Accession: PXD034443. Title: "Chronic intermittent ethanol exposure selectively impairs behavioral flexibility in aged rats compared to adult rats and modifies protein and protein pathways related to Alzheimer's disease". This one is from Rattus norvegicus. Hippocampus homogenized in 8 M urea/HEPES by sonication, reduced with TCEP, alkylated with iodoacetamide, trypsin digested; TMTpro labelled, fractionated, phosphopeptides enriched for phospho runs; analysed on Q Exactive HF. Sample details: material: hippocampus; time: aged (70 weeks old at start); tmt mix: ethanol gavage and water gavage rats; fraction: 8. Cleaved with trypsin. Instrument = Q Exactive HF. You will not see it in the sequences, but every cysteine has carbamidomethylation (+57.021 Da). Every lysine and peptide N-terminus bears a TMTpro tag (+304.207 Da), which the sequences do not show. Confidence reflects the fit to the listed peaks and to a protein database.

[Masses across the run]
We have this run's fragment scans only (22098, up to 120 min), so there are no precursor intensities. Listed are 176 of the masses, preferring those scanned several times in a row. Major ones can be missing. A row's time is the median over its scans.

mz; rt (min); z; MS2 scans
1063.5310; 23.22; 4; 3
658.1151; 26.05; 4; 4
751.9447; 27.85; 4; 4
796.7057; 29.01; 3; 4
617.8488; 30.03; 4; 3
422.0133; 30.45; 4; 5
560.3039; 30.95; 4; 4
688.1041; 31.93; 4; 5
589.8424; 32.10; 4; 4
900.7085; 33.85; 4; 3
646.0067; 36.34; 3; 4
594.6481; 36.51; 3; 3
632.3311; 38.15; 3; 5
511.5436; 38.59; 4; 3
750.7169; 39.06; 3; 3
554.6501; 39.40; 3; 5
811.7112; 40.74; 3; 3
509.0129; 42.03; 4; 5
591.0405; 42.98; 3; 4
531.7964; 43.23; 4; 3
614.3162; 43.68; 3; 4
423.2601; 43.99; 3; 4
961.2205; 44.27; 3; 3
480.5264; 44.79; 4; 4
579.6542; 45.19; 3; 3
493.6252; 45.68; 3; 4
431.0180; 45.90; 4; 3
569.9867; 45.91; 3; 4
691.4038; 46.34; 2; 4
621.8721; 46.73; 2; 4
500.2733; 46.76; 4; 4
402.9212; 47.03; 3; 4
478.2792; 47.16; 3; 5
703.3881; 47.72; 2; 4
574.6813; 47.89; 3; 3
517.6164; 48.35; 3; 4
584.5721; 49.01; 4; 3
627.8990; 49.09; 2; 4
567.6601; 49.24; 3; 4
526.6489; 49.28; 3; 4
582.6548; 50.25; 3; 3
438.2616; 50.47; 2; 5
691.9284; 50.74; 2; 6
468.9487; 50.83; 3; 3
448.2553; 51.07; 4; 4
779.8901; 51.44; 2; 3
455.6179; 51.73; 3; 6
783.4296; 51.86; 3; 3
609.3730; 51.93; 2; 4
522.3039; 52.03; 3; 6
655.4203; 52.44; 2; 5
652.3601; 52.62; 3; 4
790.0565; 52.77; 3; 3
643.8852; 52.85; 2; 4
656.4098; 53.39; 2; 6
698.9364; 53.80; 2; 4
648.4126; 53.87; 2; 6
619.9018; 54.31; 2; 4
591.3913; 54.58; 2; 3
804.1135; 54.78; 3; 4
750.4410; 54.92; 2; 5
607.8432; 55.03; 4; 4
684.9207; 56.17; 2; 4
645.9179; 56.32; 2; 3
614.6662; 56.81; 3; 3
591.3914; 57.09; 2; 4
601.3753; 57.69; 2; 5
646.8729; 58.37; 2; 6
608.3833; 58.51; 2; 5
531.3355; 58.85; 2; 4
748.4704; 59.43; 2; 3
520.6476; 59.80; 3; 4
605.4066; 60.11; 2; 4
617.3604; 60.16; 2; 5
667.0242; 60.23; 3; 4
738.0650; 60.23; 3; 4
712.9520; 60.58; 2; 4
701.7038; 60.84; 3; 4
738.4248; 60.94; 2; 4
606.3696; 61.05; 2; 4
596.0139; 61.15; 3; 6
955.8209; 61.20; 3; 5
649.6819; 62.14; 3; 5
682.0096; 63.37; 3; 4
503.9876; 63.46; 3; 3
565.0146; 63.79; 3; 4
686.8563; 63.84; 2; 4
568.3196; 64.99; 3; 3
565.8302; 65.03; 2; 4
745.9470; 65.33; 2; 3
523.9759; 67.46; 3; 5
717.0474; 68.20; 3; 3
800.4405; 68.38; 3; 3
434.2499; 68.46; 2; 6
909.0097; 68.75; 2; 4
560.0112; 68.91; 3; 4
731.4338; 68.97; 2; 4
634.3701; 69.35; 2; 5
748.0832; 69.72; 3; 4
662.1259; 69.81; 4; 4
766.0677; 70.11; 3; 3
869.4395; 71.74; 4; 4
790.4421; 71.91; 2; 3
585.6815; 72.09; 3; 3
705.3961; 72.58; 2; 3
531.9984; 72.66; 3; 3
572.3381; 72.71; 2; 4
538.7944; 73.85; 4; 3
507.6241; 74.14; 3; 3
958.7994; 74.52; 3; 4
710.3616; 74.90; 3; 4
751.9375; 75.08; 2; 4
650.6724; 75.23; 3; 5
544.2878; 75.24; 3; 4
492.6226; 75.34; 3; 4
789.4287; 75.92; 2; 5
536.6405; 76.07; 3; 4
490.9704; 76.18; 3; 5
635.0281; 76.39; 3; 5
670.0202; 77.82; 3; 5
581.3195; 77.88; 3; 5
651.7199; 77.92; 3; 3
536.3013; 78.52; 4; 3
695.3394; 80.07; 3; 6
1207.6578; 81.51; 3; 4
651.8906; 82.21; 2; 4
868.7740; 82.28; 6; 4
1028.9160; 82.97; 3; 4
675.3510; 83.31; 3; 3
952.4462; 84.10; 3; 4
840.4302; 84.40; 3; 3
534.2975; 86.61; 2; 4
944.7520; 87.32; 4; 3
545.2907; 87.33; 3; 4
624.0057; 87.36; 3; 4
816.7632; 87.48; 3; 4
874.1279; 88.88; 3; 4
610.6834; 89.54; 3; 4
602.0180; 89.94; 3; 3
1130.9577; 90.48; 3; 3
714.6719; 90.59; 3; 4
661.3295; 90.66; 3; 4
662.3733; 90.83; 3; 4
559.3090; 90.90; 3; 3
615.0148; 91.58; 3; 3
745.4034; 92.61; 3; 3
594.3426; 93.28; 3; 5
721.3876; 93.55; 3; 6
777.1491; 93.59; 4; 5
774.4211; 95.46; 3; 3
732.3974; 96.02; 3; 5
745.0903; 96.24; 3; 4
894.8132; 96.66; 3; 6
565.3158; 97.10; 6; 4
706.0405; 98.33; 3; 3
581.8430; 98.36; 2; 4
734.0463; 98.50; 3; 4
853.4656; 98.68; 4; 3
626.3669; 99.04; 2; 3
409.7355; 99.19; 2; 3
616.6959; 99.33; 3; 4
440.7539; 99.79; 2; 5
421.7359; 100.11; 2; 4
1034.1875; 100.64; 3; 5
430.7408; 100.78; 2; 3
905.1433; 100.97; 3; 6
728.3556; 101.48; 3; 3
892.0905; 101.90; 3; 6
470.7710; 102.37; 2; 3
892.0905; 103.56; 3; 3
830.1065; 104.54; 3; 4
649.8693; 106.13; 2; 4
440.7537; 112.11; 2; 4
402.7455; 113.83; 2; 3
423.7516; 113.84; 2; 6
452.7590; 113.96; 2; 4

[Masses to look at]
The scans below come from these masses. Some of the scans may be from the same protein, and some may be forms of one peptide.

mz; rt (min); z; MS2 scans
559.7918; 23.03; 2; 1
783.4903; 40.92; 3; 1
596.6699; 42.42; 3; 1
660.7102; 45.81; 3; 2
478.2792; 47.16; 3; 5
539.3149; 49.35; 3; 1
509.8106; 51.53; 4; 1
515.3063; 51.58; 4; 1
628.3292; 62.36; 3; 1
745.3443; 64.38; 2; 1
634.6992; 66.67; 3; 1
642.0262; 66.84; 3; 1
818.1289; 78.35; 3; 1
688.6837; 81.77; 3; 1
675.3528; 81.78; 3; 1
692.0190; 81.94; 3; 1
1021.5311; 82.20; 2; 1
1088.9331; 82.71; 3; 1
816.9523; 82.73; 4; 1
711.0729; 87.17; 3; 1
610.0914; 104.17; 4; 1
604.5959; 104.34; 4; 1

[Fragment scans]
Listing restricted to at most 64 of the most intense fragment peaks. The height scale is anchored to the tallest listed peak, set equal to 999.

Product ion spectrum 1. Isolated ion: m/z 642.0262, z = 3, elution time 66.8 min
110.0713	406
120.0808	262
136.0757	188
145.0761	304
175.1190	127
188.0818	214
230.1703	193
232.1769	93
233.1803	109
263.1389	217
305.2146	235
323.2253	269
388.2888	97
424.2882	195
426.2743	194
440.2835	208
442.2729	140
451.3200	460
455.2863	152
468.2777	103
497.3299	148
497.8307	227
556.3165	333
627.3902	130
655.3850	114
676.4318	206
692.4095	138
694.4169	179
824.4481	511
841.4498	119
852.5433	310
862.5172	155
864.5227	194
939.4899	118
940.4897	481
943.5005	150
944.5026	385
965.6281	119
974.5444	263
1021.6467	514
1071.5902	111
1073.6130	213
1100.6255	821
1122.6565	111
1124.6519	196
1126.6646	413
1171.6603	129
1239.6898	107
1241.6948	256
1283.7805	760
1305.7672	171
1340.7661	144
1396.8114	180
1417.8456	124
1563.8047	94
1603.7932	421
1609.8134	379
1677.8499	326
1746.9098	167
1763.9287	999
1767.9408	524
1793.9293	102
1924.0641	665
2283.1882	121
Peak identities: -
Assignment: unassigned

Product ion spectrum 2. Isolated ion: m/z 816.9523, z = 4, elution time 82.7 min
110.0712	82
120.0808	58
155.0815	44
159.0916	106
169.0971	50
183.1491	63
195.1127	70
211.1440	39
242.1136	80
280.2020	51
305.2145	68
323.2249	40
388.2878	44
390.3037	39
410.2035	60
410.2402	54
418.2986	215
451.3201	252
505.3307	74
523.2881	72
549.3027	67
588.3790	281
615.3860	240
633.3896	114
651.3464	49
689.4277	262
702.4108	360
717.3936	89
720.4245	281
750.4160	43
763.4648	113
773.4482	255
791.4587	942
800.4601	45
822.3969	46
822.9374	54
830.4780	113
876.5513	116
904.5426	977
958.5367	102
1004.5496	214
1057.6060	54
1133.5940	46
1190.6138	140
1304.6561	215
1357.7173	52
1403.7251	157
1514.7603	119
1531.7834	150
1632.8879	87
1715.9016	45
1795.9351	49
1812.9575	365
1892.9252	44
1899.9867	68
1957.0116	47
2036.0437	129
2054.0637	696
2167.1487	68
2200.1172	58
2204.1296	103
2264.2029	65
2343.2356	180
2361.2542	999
Peak identities: 451.32 is y1, 588.38 is y2, 689.43 is y3, 1004.55 is y5, 1133.59 is y6, 1190.61 is y7, 1304.66 is y8, 1403.73 is y9, 1531.78 is y10, 822.94 is y11^2, 1715.90 is y12, 1812.96 is y13, 1899.99 is y14, 1957.01 is y15, 2054.06 is y16, 2167.15 is y17, 2264.20 is y18, 2361.25 is y19, 418.30 is b1, 505.33 is b2, 633.39 is b3, 720.42 is b4, 791.46 is b5, 904.54 is b6, 800.46 is y4-18, 1514.76 is y10-17, 1795.94 is y13-17, 2036.04 is y16-18, 2343.24 is y19-18, 702.41 is b4-18, 773.45 is b5-18, 390.30 is a1, 763.46 is a5, 876.55 is a6, 1632.89 is precursor^2, 155.08 is internal PG, 169.10 is internal PA, 183.15 is internal LP-28, 195.11 is internal PP, 211.14 is internal LP, 242.11 is internal PGS, 410.20 is internal PGSPA, 410.24 is internal PAIQ, 523.29 is internal PGSPAI, 549.30 is internal PPLPGS, 110.07 is immonium H, 159.09 is immonium W, 305.21 is tag ion
Assignment: ISQSALPPLPGSPAIQVNGEWETHK (0.99)
Protein: Rho GTPase-activating protein 12 (Arhgap12, A0A8I6AN18)

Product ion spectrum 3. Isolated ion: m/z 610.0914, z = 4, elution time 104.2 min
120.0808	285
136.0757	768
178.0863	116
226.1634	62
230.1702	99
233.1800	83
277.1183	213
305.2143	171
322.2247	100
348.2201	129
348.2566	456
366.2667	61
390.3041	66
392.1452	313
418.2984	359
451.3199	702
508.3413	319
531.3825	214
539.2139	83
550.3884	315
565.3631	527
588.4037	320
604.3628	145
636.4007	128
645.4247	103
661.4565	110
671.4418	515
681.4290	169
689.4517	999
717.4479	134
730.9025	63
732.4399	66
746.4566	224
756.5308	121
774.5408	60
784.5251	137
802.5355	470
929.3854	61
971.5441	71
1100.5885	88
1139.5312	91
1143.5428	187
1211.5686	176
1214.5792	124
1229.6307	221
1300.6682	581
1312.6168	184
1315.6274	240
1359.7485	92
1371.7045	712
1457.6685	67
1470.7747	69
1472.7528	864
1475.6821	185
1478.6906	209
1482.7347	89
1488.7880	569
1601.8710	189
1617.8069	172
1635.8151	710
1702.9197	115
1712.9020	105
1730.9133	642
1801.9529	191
Peak identities: 451.32 is y1, 226.16 is y1^2, 508.34 is y2, 565.36 is y3, 636.40 is y4, 1100.59 is y8, 1229.63 is y9, 1300.67 is y10, 1371.70 is y11, 1472.75 is y12, 1635.82 is y13, 418.30 is b1, 531.38 is b2, 588.40 is b3, 689.45 is b4, 802.54 is b5, 1488.79 is b11, 1601.87 is b12, 1730.91 is b13, 1801.95 is b14, 1617.81 is y13-18, 671.44 is b4-18, 784.53 is b5-18, 1470.77 is b11-18, 1712.90 is b13-18, 390.30 is a1, 661.46 is a4, 774.54 is a5, 1702.92 is a13, 136.08 is immonium Y, 305.21 is tag ion
Assignment: LLGTIYTAAEEIEAAGGK and a sodium ion in place of a proton (+21.982 Da), position not fixed by the fragments (0.90)
Protein: Hydroxysteroid dehydrogenase-like protein 2 (Hsdl2, Q4V8F9)

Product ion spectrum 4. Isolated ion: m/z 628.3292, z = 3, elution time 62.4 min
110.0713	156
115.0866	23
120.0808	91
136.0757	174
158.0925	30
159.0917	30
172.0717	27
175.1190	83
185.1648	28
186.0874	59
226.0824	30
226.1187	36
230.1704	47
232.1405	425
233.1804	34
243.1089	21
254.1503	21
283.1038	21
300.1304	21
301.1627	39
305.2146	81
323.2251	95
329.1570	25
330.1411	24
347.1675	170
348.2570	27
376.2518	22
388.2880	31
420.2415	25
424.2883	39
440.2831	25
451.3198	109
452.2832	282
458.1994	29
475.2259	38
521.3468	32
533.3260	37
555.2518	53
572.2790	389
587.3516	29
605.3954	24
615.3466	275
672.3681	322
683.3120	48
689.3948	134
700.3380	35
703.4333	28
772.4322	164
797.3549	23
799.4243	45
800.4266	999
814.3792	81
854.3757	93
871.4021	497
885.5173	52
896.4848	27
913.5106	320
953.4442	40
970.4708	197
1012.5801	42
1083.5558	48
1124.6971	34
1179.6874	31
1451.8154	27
Peak identities: 175.12 is y1, 232.14 is y2, 347.17 is y3, 475.23 is y4, 572.28 is y5, 700.34 is y6, 814.38 is y7, 871.40 is y8, 970.47 is y9, 1083.56 is y10, 452.28 is b1, 615.35 is b2, 672.37 is b3, 800.43 is b4, 913.51 is b5, 1012.58 is b6, 158.09 is y1-17, 329.16 is y3-18, 330.14 is y3-17, 458.20 is y4-17, 555.25 is y5-17, 683.31 is y6-17, 797.35 is y7-17, 854.38 is y8-17, 953.44 is y9-17, 896.48 is b5-17, 424.29 is a1, 587.35 is a2, 772.43 is a4, 885.52 is a5, 172.07 is internal GN, 186.09 is internal GQ, 226.12 is internal QP, 243.11 is internal NQ, 300.13 is internal GNQ, 120.08 is immonium F, 136.08 is immonium Y, 305.21 is tag ion
Assignment: FYGQLVGNQPQN[Deamidated]GR (0.99)
Protein: E3 ubiquitin-protein ligase (Dtx3, A0A0G2JYQ5)

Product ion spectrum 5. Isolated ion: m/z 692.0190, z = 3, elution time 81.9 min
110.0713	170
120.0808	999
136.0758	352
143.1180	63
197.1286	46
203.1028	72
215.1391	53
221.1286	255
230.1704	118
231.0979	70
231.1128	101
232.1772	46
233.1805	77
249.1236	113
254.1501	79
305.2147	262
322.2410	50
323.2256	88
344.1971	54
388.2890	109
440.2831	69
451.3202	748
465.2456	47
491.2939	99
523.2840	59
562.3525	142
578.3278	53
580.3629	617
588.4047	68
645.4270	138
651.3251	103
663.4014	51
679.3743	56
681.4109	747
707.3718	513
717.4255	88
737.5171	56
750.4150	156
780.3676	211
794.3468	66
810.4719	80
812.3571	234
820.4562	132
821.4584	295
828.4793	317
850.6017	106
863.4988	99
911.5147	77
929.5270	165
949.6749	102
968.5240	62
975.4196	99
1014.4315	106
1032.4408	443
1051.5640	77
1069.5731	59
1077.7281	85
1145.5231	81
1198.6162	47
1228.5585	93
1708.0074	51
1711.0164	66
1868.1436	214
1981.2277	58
Peak identities: 451.32 is y1, 580.36 is y2, 681.41 is y3, 828.48 is y4, 929.53 is y5, 523.28 is b1, 812.36 is b3, 975.42 is b4, 1032.44 is b5, 1145.52 is b6, 562.35 is y2-18, 663.40 is y3-18, 810.47 is y4-18, 911.51 is y5-18, 794.35 is b3-18, 1014.43 is b5-18, 1228.56 is b7-18, 197.13 is internal LT-18, 203.10 is internal TE-28, 215.14 is internal LT, 221.13 is internal TF-28, 231.10 is internal TE, 231.11 is internal TF-18, 249.12 is internal TF, 120.08 is immonium F, 136.08 is immonium Y, 305.21 is tag ion
Assignment: W[Dioxidation]CEYGLTFTEK (0.45) or something unlisted (0.55)
Protein: Non-selective voltage-gated ion channel VDAC2 (Vdac2, P81155), if the peptide is right

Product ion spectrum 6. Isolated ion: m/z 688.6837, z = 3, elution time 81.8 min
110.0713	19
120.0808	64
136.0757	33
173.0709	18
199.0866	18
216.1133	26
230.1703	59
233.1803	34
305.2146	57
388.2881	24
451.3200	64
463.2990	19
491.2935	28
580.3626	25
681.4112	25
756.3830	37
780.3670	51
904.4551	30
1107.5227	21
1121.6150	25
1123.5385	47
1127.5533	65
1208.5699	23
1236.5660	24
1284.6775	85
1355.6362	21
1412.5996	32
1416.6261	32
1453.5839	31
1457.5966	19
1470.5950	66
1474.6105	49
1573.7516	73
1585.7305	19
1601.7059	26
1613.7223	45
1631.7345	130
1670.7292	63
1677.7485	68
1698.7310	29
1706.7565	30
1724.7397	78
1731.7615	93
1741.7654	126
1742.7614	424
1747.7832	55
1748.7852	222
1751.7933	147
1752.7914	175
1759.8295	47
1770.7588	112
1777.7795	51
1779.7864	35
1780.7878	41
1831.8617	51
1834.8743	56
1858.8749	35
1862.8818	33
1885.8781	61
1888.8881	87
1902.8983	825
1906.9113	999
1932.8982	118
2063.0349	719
Peak identities: -
Assignment: not identified

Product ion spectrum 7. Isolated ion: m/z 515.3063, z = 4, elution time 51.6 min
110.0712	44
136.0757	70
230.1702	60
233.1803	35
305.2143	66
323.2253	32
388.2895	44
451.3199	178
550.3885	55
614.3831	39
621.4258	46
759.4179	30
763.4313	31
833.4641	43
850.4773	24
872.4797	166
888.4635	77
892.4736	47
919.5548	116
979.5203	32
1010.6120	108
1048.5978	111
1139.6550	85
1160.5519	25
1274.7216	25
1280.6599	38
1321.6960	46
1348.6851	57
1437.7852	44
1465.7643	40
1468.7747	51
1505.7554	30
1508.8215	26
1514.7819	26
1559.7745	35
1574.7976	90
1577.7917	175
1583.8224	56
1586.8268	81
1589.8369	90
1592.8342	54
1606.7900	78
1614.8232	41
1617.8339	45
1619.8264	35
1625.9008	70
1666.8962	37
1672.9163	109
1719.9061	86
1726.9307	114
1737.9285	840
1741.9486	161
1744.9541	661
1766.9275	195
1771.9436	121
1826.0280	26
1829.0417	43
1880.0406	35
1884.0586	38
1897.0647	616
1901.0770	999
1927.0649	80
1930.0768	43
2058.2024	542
Peak identities: -
Assignment: unidentified

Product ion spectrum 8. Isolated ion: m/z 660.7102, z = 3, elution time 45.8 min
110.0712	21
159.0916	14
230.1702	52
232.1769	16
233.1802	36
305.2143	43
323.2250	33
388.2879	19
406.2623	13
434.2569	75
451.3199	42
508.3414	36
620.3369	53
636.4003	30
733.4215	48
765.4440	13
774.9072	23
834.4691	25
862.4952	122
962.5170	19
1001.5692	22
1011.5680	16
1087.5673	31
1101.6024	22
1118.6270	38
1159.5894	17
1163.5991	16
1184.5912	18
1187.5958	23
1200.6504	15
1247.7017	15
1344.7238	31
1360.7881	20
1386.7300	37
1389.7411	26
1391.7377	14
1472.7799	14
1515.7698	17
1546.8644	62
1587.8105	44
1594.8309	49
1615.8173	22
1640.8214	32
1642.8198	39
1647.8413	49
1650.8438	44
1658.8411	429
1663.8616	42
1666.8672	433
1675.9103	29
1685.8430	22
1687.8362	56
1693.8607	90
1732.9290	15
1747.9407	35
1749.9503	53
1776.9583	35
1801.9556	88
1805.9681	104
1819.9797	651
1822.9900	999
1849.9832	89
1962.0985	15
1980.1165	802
Peak identities: 451.32 is y1, 508.34 is y2, 636.40 is y3, 765.44 is y4, 862.50 is y5, 1247.70 is y8, 1360.79 is y9, 1546.86 is y10, 434.26 is b1, 620.34 is b2, 733.42 is b3, 834.47 is b4, 1118.63 is b6, 1344.72 is b8, 1472.78 is b9, 1001.57 is y6-17, 1101.60 is b6-17, 406.26 is a1, 1980.12 is precursor, 159.09 is immonium W, 305.21 is tag ion
Assignment: EWLTQRPEQGK (0.90)
Protein: ATP-dependent RNA helicase SUPV3L1, mitochondrial (Supv3l1, Q5EBA1)

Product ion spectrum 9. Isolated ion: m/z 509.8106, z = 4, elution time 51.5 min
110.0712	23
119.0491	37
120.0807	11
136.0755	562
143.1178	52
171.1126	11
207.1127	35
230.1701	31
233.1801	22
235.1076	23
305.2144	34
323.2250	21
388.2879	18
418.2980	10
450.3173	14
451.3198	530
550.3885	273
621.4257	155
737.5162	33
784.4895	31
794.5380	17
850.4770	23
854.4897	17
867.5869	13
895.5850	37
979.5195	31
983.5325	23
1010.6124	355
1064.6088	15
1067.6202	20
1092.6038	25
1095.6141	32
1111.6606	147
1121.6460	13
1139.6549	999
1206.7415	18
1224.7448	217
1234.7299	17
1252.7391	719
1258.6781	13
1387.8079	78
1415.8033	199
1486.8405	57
Peak identities: 451.32 is y1, 550.39 is y2, 621.43 is y3, 784.49 is y4, 737.52 is b1, 794.54 is b2, 895.59 is b3, 1010.61 is b4, 1139.65 is b5, 1252.74 is b6, 1415.80 is b7, 1486.84 is b8, 1121.65 is b5-18, 1234.73 is b6-18, 867.59 is a3, 1111.66 is a5, 1224.74 is a6, 1387.81 is a7, 143.12 is internal AV-28, 171.11 is internal AV, 207.11 is internal YA-28, 235.11 is internal YA, 136.08 is immonium Y, 305.21 is tag ion
Assignment: KGTDELYAVK (0.99)
Protein: Protein kinase C beta type (Prkcb, P68403)

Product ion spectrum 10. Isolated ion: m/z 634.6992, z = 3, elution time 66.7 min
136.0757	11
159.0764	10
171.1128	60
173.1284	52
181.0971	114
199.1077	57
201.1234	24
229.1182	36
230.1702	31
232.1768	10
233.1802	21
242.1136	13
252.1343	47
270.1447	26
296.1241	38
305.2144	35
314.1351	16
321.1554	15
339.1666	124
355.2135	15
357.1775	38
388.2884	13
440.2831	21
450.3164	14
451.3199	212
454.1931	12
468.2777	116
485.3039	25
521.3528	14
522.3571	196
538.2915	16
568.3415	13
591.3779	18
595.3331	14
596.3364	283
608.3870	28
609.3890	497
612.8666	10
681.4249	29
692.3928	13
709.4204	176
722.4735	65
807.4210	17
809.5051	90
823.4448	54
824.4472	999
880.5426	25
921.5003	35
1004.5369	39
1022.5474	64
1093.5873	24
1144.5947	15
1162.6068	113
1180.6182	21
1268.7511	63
Peak identities: 451.32 is y1, 522.36 is y2, 609.39 is y3, 722.47 is y4, 809.51 is y5, 880.54 is y6, 468.28 is b1, 596.34 is b2, 709.42 is b3, 824.45 is b4, 921.50 is b5, 1022.55 is b6, 1093.59 is b7, 1180.62 is b8, 591.38 is y3-18, 692.39 is b3-17, 807.42 is b4-17, 1004.54 is b6-18, 1162.61 is b8-18, 440.28 is a1, 568.34 is a2, 681.42 is a3, 159.08 is internal AS, 171.11 is internal PT-28, 173.13 is internal SI-28, 181.10 is internal PT-18, 199.11 is internal PT, 201.12 is internal SI, 229.12 is internal LD, 252.13 is internal PTA-18, 270.14 is internal PTA, 296.12 is internal DPT-18, 314.14 is internal DPT, 357.18 is internal QLD, 136.08 is immonium Y, 305.21 is tag ion
Assignment: YQLDPTASISAK (0.99)
Protein: Non-selective voltage-gated ion channel VDAC2 (Vdac2, P81155)

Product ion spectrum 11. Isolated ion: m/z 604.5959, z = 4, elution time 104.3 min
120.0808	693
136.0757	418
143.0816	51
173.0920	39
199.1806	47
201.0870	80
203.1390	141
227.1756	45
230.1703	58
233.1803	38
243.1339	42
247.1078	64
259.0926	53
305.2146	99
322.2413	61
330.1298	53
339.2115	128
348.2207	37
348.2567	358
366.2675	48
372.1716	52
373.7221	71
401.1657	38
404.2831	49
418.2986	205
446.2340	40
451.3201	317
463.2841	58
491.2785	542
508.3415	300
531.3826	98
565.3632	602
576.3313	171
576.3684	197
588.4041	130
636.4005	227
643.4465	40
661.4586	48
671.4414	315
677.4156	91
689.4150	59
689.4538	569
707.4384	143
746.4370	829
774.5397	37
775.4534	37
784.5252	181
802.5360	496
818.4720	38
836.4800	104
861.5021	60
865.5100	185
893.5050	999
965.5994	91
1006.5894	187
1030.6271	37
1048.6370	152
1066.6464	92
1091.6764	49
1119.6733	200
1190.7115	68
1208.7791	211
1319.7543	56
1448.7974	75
Compared with scan 3, the neutral mass is about 21.98 Da lighter. Recurring here: scan 3's b2, b3, b4, b5, y1, y2, y3 and y4.
Peak identities: 451.32 is y1, 508.34 is y2, 565.36 is y3, 636.40 is y4, 707.44 is y5, 836.48 is y6, 418.30 is b1, 531.38 is b2, 588.40 is b3, 689.45 is b4, 802.54 is b5, 965.60 is b6, 1066.65 is b7, 818.47 is y6-18, 671.44 is b4-18, 784.53 is b5-18, 1048.64 is b7-18, 1119.67 is b8-18, 1190.71 is b9-18, 1319.75 is b10-18, 1448.80 is b11-18, 661.46 is a4, 774.54 is a5, 143.08 is internal AA, 173.09 is internal TA, 201.09 is internal AE, 243.13 is internal EI, 259.09 is internal EE, 330.13 is internal AEE, 401.17 is internal AAEE, 136.08 is immonium Y, 305.21 is tag ion
Assignment: LLGTIYTAAEEIEAAGGK (0.99)
Protein: Hydroxysteroid dehydrogenase-like protein 2 (Hsdl2, Q4V8F9)

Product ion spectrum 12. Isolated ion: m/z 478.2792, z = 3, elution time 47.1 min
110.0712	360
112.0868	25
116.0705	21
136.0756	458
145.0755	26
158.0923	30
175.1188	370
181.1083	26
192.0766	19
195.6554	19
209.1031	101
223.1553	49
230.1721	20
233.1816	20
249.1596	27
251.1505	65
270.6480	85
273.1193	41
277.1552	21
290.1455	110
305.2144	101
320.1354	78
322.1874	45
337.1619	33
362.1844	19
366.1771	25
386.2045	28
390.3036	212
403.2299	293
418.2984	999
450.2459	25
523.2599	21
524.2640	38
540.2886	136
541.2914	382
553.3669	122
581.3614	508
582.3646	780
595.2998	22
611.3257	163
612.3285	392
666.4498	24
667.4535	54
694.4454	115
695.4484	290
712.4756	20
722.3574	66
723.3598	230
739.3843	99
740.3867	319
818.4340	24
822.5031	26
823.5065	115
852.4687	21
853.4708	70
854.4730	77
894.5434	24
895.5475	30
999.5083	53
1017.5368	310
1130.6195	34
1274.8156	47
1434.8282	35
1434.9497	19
Peak identities: 175.12 is y1, 290.15 is y2, 403.23 is y3, 540.29 is y4, 270.65 is y4^2, 611.33 is y5, 739.38 is y6, 852.47 is y7, 418.30 is b1, 581.36 is b2, 694.45 is b3, 822.50 is b4, 158.09 is y1-17, 273.12 is y2-17, 386.20 is y3-17, 523.26 is y4-17, 722.36 is y6-17, 390.30 is a1, 553.37 is a2, 666.45 is a3, 181.11 is internal AH-28, 209.10 is internal AH, 223.16 is internal HI-28, 249.16 is internal YI-28, 251.15 is internal HI, 277.16 is internal YI, 322.19 is internal AHI, 337.16 is internal QAH, 366.18 is internal HID, 450.25 is internal IQAH, 110.07 is immonium H, 112.09 is immonium R-17, 136.08 is immonium Y, 305.21 is tag ion
Assignment: IYIQAHIDR (0.99)
Protein: Protein kinase C beta type (Prkcb, P68403)

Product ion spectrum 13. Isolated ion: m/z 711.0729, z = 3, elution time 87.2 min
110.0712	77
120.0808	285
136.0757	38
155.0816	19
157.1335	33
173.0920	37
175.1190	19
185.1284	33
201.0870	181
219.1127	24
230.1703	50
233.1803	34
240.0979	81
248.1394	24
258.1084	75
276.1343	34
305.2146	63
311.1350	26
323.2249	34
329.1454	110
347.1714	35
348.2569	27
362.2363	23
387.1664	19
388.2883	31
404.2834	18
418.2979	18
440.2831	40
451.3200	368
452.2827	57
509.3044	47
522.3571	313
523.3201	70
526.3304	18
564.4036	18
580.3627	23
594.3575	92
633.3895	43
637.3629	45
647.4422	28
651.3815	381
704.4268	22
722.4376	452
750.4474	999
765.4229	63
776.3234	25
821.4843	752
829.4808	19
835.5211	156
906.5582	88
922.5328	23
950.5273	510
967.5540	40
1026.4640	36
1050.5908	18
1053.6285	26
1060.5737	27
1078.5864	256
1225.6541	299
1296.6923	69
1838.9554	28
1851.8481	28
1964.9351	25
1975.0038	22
Peak identities: 451.32 is y1, 522.36 is y2, 722.44 is y4, 835.52 is y5, 906.56 is y6, 1053.63 is y7, 452.28 is b1, 523.32 is b2, 594.36 is b3, 651.38 is b4, 750.45 is b5, 821.48 is b6, 950.53 is b7, 1078.59 is b8, 1225.65 is b9, 1296.69 is b10, 633.39 is y3-18, 704.43 is y4-18, 1060.57 is b8-18, 922.53 is a7, 1050.59 is a8, 157.13 is internal AI-28, 173.09 is internal AE-28, 185.13 is internal AI, 201.09 is internal AE, 219.11 is internal FA, 240.10 is internal EQ-18, 248.14 is internal QF-28, 258.11 is internal EQ, 276.13 is internal QF, 311.14 is internal AEQ-18, 329.15 is internal AEQ, 347.17 is internal QFA, 120.08 is immonium F, 305.21 is tag ion
Assignment: FAAGVAEQFAIAEAK (0.99)
Protein: RCG36585, isoform CRA_d (Fam131a, A6JS87)

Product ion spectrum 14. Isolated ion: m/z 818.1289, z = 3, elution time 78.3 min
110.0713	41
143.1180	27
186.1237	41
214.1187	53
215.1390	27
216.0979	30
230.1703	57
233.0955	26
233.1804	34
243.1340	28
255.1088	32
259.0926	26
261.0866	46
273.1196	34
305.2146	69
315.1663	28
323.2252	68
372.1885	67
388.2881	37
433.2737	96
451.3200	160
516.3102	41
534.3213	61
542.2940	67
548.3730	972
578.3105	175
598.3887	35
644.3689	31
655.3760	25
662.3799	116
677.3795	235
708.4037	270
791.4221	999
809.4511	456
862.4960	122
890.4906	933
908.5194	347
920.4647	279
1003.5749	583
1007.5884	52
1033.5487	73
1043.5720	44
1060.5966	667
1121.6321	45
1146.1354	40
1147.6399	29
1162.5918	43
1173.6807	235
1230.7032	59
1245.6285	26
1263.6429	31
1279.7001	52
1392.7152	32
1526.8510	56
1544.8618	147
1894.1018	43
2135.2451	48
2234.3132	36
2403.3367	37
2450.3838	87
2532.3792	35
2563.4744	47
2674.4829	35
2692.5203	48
Peak identities: 451.32 is y1, 548.37 is y2, 708.40 is y3, 809.45 is y4, 908.52 is y5, 1007.59 is y6, 1121.63 is y7, 1279.70 is y9, 578.31 is b3, 677.38 is b4, 791.42 is b5, 890.49 is b6, 1003.57 is b7, 1060.60 is b8, 1173.68 is b9, 1230.70 is b10, 1544.86 is b13, 1043.57 is b8-17, 1526.85 is b13-18, 862.50 is a6, 186.12 is internal VN-28, 214.12 is internal VN, 216.10 is internal TN, 255.11 is internal GTN-18, 273.12 is internal GTN, 315.17 is internal TNV, 372.19 is internal GTNV, 305.21 is tag ion
Assignment: GSEVNVIGIGTNVVTCPK (0.99)
Protein: Nicotinate phosphoribosyltransferase (Naprt, G3V709)

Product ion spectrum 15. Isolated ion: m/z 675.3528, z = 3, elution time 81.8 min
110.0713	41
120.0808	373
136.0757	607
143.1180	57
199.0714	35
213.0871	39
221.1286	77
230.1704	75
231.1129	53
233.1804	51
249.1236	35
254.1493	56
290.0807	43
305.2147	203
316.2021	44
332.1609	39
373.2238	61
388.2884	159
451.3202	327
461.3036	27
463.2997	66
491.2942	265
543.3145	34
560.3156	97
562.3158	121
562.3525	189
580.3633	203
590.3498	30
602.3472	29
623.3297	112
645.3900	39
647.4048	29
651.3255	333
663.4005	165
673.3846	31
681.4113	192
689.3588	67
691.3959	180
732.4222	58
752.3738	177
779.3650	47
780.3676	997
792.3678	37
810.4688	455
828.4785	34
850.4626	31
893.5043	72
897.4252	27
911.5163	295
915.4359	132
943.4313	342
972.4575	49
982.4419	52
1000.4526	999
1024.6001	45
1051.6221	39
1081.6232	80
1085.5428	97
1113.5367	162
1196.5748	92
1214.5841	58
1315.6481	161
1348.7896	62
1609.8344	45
Peak identities: 451.32 is y1, 580.36 is y2, 663.40 is y3, 810.47 is y4, 911.52 is y5, 1024.60 is y6, 1081.62 is y7, 491.29 is b1, 651.33 is b2, 780.37 is b3, 943.43 is b4, 1000.45 is b5, 1113.54 is b6, 1214.58 is b7, 562.35 is y2-18, 645.39 is y3-18, 893.50 is y5-18, 982.44 is b5-18, 1196.57 is b7-18, 463.30 is a1, 623.33 is a2, 752.37 is a3, 915.44 is a4, 972.46 is a5, 1085.54 is a6, 213.09 is internal T[Dehydrated]E, 221.13 is internal TF-28, 231.11 is internal FT[Dehydrated], 249.12 is internal TF, 290.08 is internal CE, 332.16 is internal TFT[Dehydrated], 120.08 is immonium F, 136.08 is immonium Y, 305.21 is tag ion
Assignment: WCEYGLTFT[Dehydrated]EK (0.85) or something unlisted (0.15)
Protein: Non-selective voltage-gated ion channel VDAC2 (Vdac2, P81155)

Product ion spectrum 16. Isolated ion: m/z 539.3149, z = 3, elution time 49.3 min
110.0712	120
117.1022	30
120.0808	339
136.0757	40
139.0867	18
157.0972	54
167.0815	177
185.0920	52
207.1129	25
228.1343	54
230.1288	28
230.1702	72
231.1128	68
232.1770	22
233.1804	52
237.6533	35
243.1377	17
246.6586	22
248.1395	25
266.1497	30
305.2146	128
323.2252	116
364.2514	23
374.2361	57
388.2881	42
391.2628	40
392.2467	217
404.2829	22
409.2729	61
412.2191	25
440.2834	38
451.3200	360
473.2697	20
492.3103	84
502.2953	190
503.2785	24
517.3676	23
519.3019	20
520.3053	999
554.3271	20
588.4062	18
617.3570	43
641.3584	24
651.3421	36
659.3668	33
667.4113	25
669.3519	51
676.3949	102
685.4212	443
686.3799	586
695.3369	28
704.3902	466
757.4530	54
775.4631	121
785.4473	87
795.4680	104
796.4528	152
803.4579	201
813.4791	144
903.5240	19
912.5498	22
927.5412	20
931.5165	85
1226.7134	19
Peak identities: 451.32 is y1, 685.42 is y3, 813.48 is y4, 912.55 is y5, 392.25 is b1, 520.31 is b2, 617.36 is b3, 704.39 is b4, 803.46 is b5, 931.52 is b6, 667.41 is y3-18, 795.47 is y4-18, 796.45 is y4-17, 502.30 is b2-18, 503.28 is b2-17, 686.38 is b4-18, 785.45 is b5-18, 364.25 is a1, 492.31 is a2, 676.39 is a4, 775.46 is a5, 903.52 is a6, 157.10 is internal PS-28, 167.08 is internal PS-18, 185.09 is internal PS, 228.13 is internal VQ, 412.22 is internal QPSV, 120.08 is immonium F, 305.21 is tag ion
Assignment: SQPSVQFSK (0.99)
Protein: Family with sequence similarity 171, member B (Fam171b, D3ZTG3)

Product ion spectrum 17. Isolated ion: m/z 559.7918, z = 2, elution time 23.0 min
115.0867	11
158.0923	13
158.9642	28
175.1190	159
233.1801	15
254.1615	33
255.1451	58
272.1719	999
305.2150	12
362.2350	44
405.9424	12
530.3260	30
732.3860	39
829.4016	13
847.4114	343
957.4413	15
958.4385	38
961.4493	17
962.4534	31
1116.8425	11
Peak identities: 175.12 is y1, 272.17 is y2, 362.24 is b1, 530.33 is b3, 732.39 is b5, 847.41 is b6, 158.09 is y1-17, 254.16 is y2-18, 255.15 is y2-17, 829.40 is b6-18, 305.22 is tag ion
Assignment: GPASDDPR (0.99)
Protein: Protein kinase C beta type (Prkcb, P68403)

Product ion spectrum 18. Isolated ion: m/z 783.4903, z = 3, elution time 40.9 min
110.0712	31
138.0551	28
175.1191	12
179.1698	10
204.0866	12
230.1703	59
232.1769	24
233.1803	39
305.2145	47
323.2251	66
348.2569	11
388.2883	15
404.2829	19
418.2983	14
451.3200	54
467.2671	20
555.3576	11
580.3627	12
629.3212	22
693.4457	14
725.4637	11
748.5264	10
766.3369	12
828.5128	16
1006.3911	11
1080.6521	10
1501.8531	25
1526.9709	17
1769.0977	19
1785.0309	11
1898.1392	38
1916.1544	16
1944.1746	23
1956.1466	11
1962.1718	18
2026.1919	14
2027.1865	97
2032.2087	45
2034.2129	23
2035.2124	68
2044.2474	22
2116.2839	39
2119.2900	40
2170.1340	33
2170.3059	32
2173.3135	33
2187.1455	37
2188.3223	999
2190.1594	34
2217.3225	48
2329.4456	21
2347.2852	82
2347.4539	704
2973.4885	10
Peak identities: 451.32 is y1, 580.36 is y2, 693.45 is y3, 404.28 is b1, 1526.97 is b5, 828.51 is b6^2, 1769.10 is b7, 1898.14 is b8, 467.27 is y5-18^2, 305.21 is tag ion
Assignment: VKEKEELEK (0.90)
Protein: Eukaryotic translation initiation factor 5B (Eif5b, B2GUV7)

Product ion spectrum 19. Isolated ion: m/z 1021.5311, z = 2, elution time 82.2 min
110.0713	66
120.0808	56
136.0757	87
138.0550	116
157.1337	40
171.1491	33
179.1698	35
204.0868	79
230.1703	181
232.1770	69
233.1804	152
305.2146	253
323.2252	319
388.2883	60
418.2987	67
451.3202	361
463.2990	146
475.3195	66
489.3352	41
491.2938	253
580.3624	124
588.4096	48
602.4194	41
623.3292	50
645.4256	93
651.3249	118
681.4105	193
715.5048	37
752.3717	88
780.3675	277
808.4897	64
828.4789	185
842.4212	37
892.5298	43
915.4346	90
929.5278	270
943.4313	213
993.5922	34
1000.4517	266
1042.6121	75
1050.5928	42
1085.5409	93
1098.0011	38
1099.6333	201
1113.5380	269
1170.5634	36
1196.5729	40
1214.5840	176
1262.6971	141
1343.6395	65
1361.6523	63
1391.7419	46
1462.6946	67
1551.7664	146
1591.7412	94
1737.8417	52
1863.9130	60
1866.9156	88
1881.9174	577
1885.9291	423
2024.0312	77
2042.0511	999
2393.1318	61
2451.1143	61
Against scan 15, this peptide measures about 18.01 Da heavier. Shared peaks include scan 15's b2, b3, b4, b5, b6, b7, y1 and y2. Shifted by that mass: scan 15's y3 to 681.41, y4 to 828.48, y5 to 929.53, y6 to 1042.61, y7 to 1099.63.
Peak identities: 451.32 is y1, 580.36 is y2, 681.41 is y3, 828.48 is y4, 929.53 is y5, 1042.61 is y6, 1099.63 is y7, 1262.70 is y8, 1391.74 is y9, 1551.77 is y10, 491.29 is b1, 651.32 is b2, 780.37 is b3, 943.43 is b4, 1000.45 is b5, 1113.54 is b6, 1214.58 is b7, 1361.65 is b8, 1462.69 is b9, 1591.74 is b10, 1196.57 is b7-18, 1343.64 is b8-18, 463.30 is a1, 623.33 is a2, 752.37 is a3, 915.43 is a4, 1085.54 is a6, 2042.05 is precursor, 120.08 is immonium F, 136.08 is immonium Y, 305.21 is tag ion
Assignment: WCEYGLTFTEK (0.99)
Protein: Non-selective voltage-gated ion channel VDAC2 (Vdac2, P81155)

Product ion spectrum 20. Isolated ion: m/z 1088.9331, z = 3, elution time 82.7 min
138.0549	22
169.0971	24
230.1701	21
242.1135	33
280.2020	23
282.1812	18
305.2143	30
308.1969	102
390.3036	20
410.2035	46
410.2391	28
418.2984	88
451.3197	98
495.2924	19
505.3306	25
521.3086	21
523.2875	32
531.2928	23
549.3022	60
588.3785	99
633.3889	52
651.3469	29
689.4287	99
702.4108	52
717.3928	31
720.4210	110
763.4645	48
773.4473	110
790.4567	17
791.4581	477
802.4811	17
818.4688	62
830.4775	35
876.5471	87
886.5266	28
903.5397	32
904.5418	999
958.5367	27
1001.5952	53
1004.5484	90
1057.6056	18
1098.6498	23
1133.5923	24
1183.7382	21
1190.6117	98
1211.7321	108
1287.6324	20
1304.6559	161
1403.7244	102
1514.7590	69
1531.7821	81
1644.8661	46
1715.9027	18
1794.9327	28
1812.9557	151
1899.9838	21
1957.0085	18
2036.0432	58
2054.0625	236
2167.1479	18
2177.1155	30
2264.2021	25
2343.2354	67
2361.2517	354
Same neutral mass as scan 2, at another charge and at about the same time. Recurring here: that scan's y12, y13, y14, y15, y16, y17, y18 and y19.
Peak identities: 451.32 is y1, 588.38 is y2, 689.43 is y3, 818.47 is y4, 1004.55 is y5, 1133.59 is y6, 1190.61 is y7, 1304.66 is y8, 1403.72 is y9, 1531.78 is y10, 1644.87 is y11, 1715.90 is y12, 1812.96 is y13, 1899.98 is y14, 1957.01 is y15, 2054.06 is y16, 2167.15 is y17, 2264.20 is y18, 2361.25 is y19, 418.30 is b1, 505.33 is b2, 633.39 is b3, 720.42 is b4, 791.46 is b5, 904.54 is b6, 1001.60 is b7, 1098.65 is b8, 1211.73 is b9, 1287.63 is y8-17, 1514.76 is y10-17, 1794.93 is y13-18, 2036.04 is y16-18, 2343.24 is y19-18, 702.41 is b4-18, 773.45 is b5-18, 886.53 is b6-18, 390.30 is a1, 763.46 is a5, 876.55 is a6, 1183.74 is a9, 169.10 is internal PA, 242.11 is internal PGS, 282.18 is internal ALP, 308.20 is internal LPP, 410.20 is internal PGSPA, 410.24 is internal PAIQ, 523.29 is internal PGSPAI, 549.30 is internal PPLPGS, 305.21 is tag ion
Assignment: ISQSALPPLPGSPAIQVNGEWETHK (0.99)
Protein: Rho GTPase-activating protein 12 (Arhgap12, A0A8I6AN18)

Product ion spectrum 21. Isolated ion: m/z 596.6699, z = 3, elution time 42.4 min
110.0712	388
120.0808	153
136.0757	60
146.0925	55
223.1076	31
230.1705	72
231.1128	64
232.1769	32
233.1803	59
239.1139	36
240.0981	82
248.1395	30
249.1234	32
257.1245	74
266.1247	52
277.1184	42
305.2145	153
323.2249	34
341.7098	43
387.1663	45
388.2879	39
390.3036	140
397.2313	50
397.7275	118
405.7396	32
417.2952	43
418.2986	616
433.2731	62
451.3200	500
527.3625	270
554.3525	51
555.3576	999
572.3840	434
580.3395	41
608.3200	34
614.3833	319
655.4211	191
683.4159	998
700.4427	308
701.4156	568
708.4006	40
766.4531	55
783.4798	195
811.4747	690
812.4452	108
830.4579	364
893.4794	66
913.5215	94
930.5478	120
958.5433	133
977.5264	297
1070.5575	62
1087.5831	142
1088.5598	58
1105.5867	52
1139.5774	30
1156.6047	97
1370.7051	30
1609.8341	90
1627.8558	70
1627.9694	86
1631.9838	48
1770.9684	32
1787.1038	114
Peak identities: 451.32 is y1, 614.38 is y2, 701.42 is y3, 830.46 is y4, 977.53 is y5, 1105.59 is y6, 1370.71 is y8, 418.30 is b1, 555.36 is b2, 683.42 is b3, 811.47 is b4, 958.54 is b5, 1087.58 is b6, 812.45 is y4-18, 1088.56 is y6-17, 608.32 is y7-18^2, 397.23 is b4-18^2, 397.73 is b4-17^2, 1070.56 is b6-17, 1156.60 is b7-18, 390.30 is a1, 527.36 is a2, 655.42 is a3, 783.48 is a4, 930.55 is a5, 249.12 is internal FE-28, 257.12 is internal QQ, 266.12 is internal HQ, 277.12 is internal FE, 110.07 is immonium H, 120.08 is immonium F, 136.08 is immonium Y, 305.21 is tag ion
Assignment: LHQQFESYK (0.99)
Protein: Regulating synaptic membrane exocytosis protein 1 (Rims1, Q9JIR4)

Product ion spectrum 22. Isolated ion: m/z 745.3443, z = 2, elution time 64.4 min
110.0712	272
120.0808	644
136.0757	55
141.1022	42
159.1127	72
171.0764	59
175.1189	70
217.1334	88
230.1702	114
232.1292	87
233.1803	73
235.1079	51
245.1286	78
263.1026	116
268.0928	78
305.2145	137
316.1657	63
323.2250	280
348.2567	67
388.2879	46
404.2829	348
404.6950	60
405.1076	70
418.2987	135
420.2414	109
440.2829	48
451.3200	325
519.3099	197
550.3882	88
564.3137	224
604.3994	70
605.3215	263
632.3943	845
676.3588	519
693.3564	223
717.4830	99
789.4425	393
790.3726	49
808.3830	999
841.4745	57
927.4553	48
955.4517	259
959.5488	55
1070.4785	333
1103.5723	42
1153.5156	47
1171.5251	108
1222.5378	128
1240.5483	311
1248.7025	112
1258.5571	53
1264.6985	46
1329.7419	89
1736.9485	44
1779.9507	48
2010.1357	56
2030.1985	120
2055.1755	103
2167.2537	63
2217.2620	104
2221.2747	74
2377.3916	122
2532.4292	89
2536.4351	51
Peak identities: 232.13 is y2, 404.28 is b1, 564.31 is b2, 693.36 is b3, 808.38 is b4, 955.45 is b5, 1070.48 is b6, 1171.53 is b7, 1258.56 is b8, 790.37 is b4-18, 1153.52 is b7-18, 1240.55 is b8-18, 927.46 is a5, 405.11 is internal CED, 120.08 is immonium F, 305.21 is tag ion
Assignment: VCEDFDTSVN (0.99)
Protein: Non-selective voltage-gated ion channel VDAC2 (Vdac2, P81155)

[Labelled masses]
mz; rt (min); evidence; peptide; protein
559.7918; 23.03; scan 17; GPASDDPR; Prkcb
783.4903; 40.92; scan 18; VKEKEELEK; Eif5b
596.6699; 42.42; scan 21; LHQQFESYK; Rims1
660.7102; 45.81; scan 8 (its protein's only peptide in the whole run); EWLTQRPEQGK; Supv3l1 (rests on one peptide)
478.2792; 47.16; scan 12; IYIQAHIDR; Prkcb
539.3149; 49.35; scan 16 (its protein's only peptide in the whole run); SQPSVQFSK; Fam171b (rests on one peptide)
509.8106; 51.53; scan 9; KGTDELYAVK; Prkcb
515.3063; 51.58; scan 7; unknown; -
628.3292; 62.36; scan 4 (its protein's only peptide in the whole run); FYGQLVGNQPQN[Deamidated]GR; Dtx3 (rests on one peptide)
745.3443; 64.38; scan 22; VCEDFDTSVN; Vdac2
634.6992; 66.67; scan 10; YQLDPTASISAK; Vdac2
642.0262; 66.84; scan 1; unknown; -
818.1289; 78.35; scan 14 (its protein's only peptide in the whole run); GSEVNVIGIGTNVVTCPK; Naprt (rests on one peptide)
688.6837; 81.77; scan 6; unknown; -
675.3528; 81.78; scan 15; WCEYGLTFT[Dehydrated]EK; Vdac2
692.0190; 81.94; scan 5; W[Dioxidation]CEYGLTFTEK (only a guess); Vdac2, if the peptide is right
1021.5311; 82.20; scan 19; WCEYGLTFTEK; Vdac2
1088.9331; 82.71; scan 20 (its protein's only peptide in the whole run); ISQSALPPLPGSPAIQVNGEWETHK; Arhgap12 (rests on one peptide)
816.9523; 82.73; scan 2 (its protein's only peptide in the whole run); ISQSALPPLPGSPAIQVNGEWETHK; Arhgap12 (rests on one peptide)
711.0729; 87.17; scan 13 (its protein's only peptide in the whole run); FAAGVAEQFAIAEAK; Fam131a (rests on one peptide)
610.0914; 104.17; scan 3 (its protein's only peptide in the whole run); LLGTIYTAAEEIEAAGGK and a sodium ion in place of a proton (+21.982 Da), position not fixed by the fragments; Hsdl2 (rests on one peptide)
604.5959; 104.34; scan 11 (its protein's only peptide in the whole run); LLGTIYTAAEEIEAAGGK; Hsdl2 (rests on one peptide)

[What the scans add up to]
- Scans 9, 12 and 17: 3 peptides of Protein kinase C beta type (Prkcb, P68403). These scans cover residues 92-99, 162-170 and 362-371 of its 671 residues.
- Scans 10, 15, 19 and 22: 3 peptides of Non-selective voltage-gated ion channel VDAC2 (Vdac2, P81155). These scans cover residues 76-86, 210-219 and 237-248 of its 295 residues. Scan 5 may belong here too.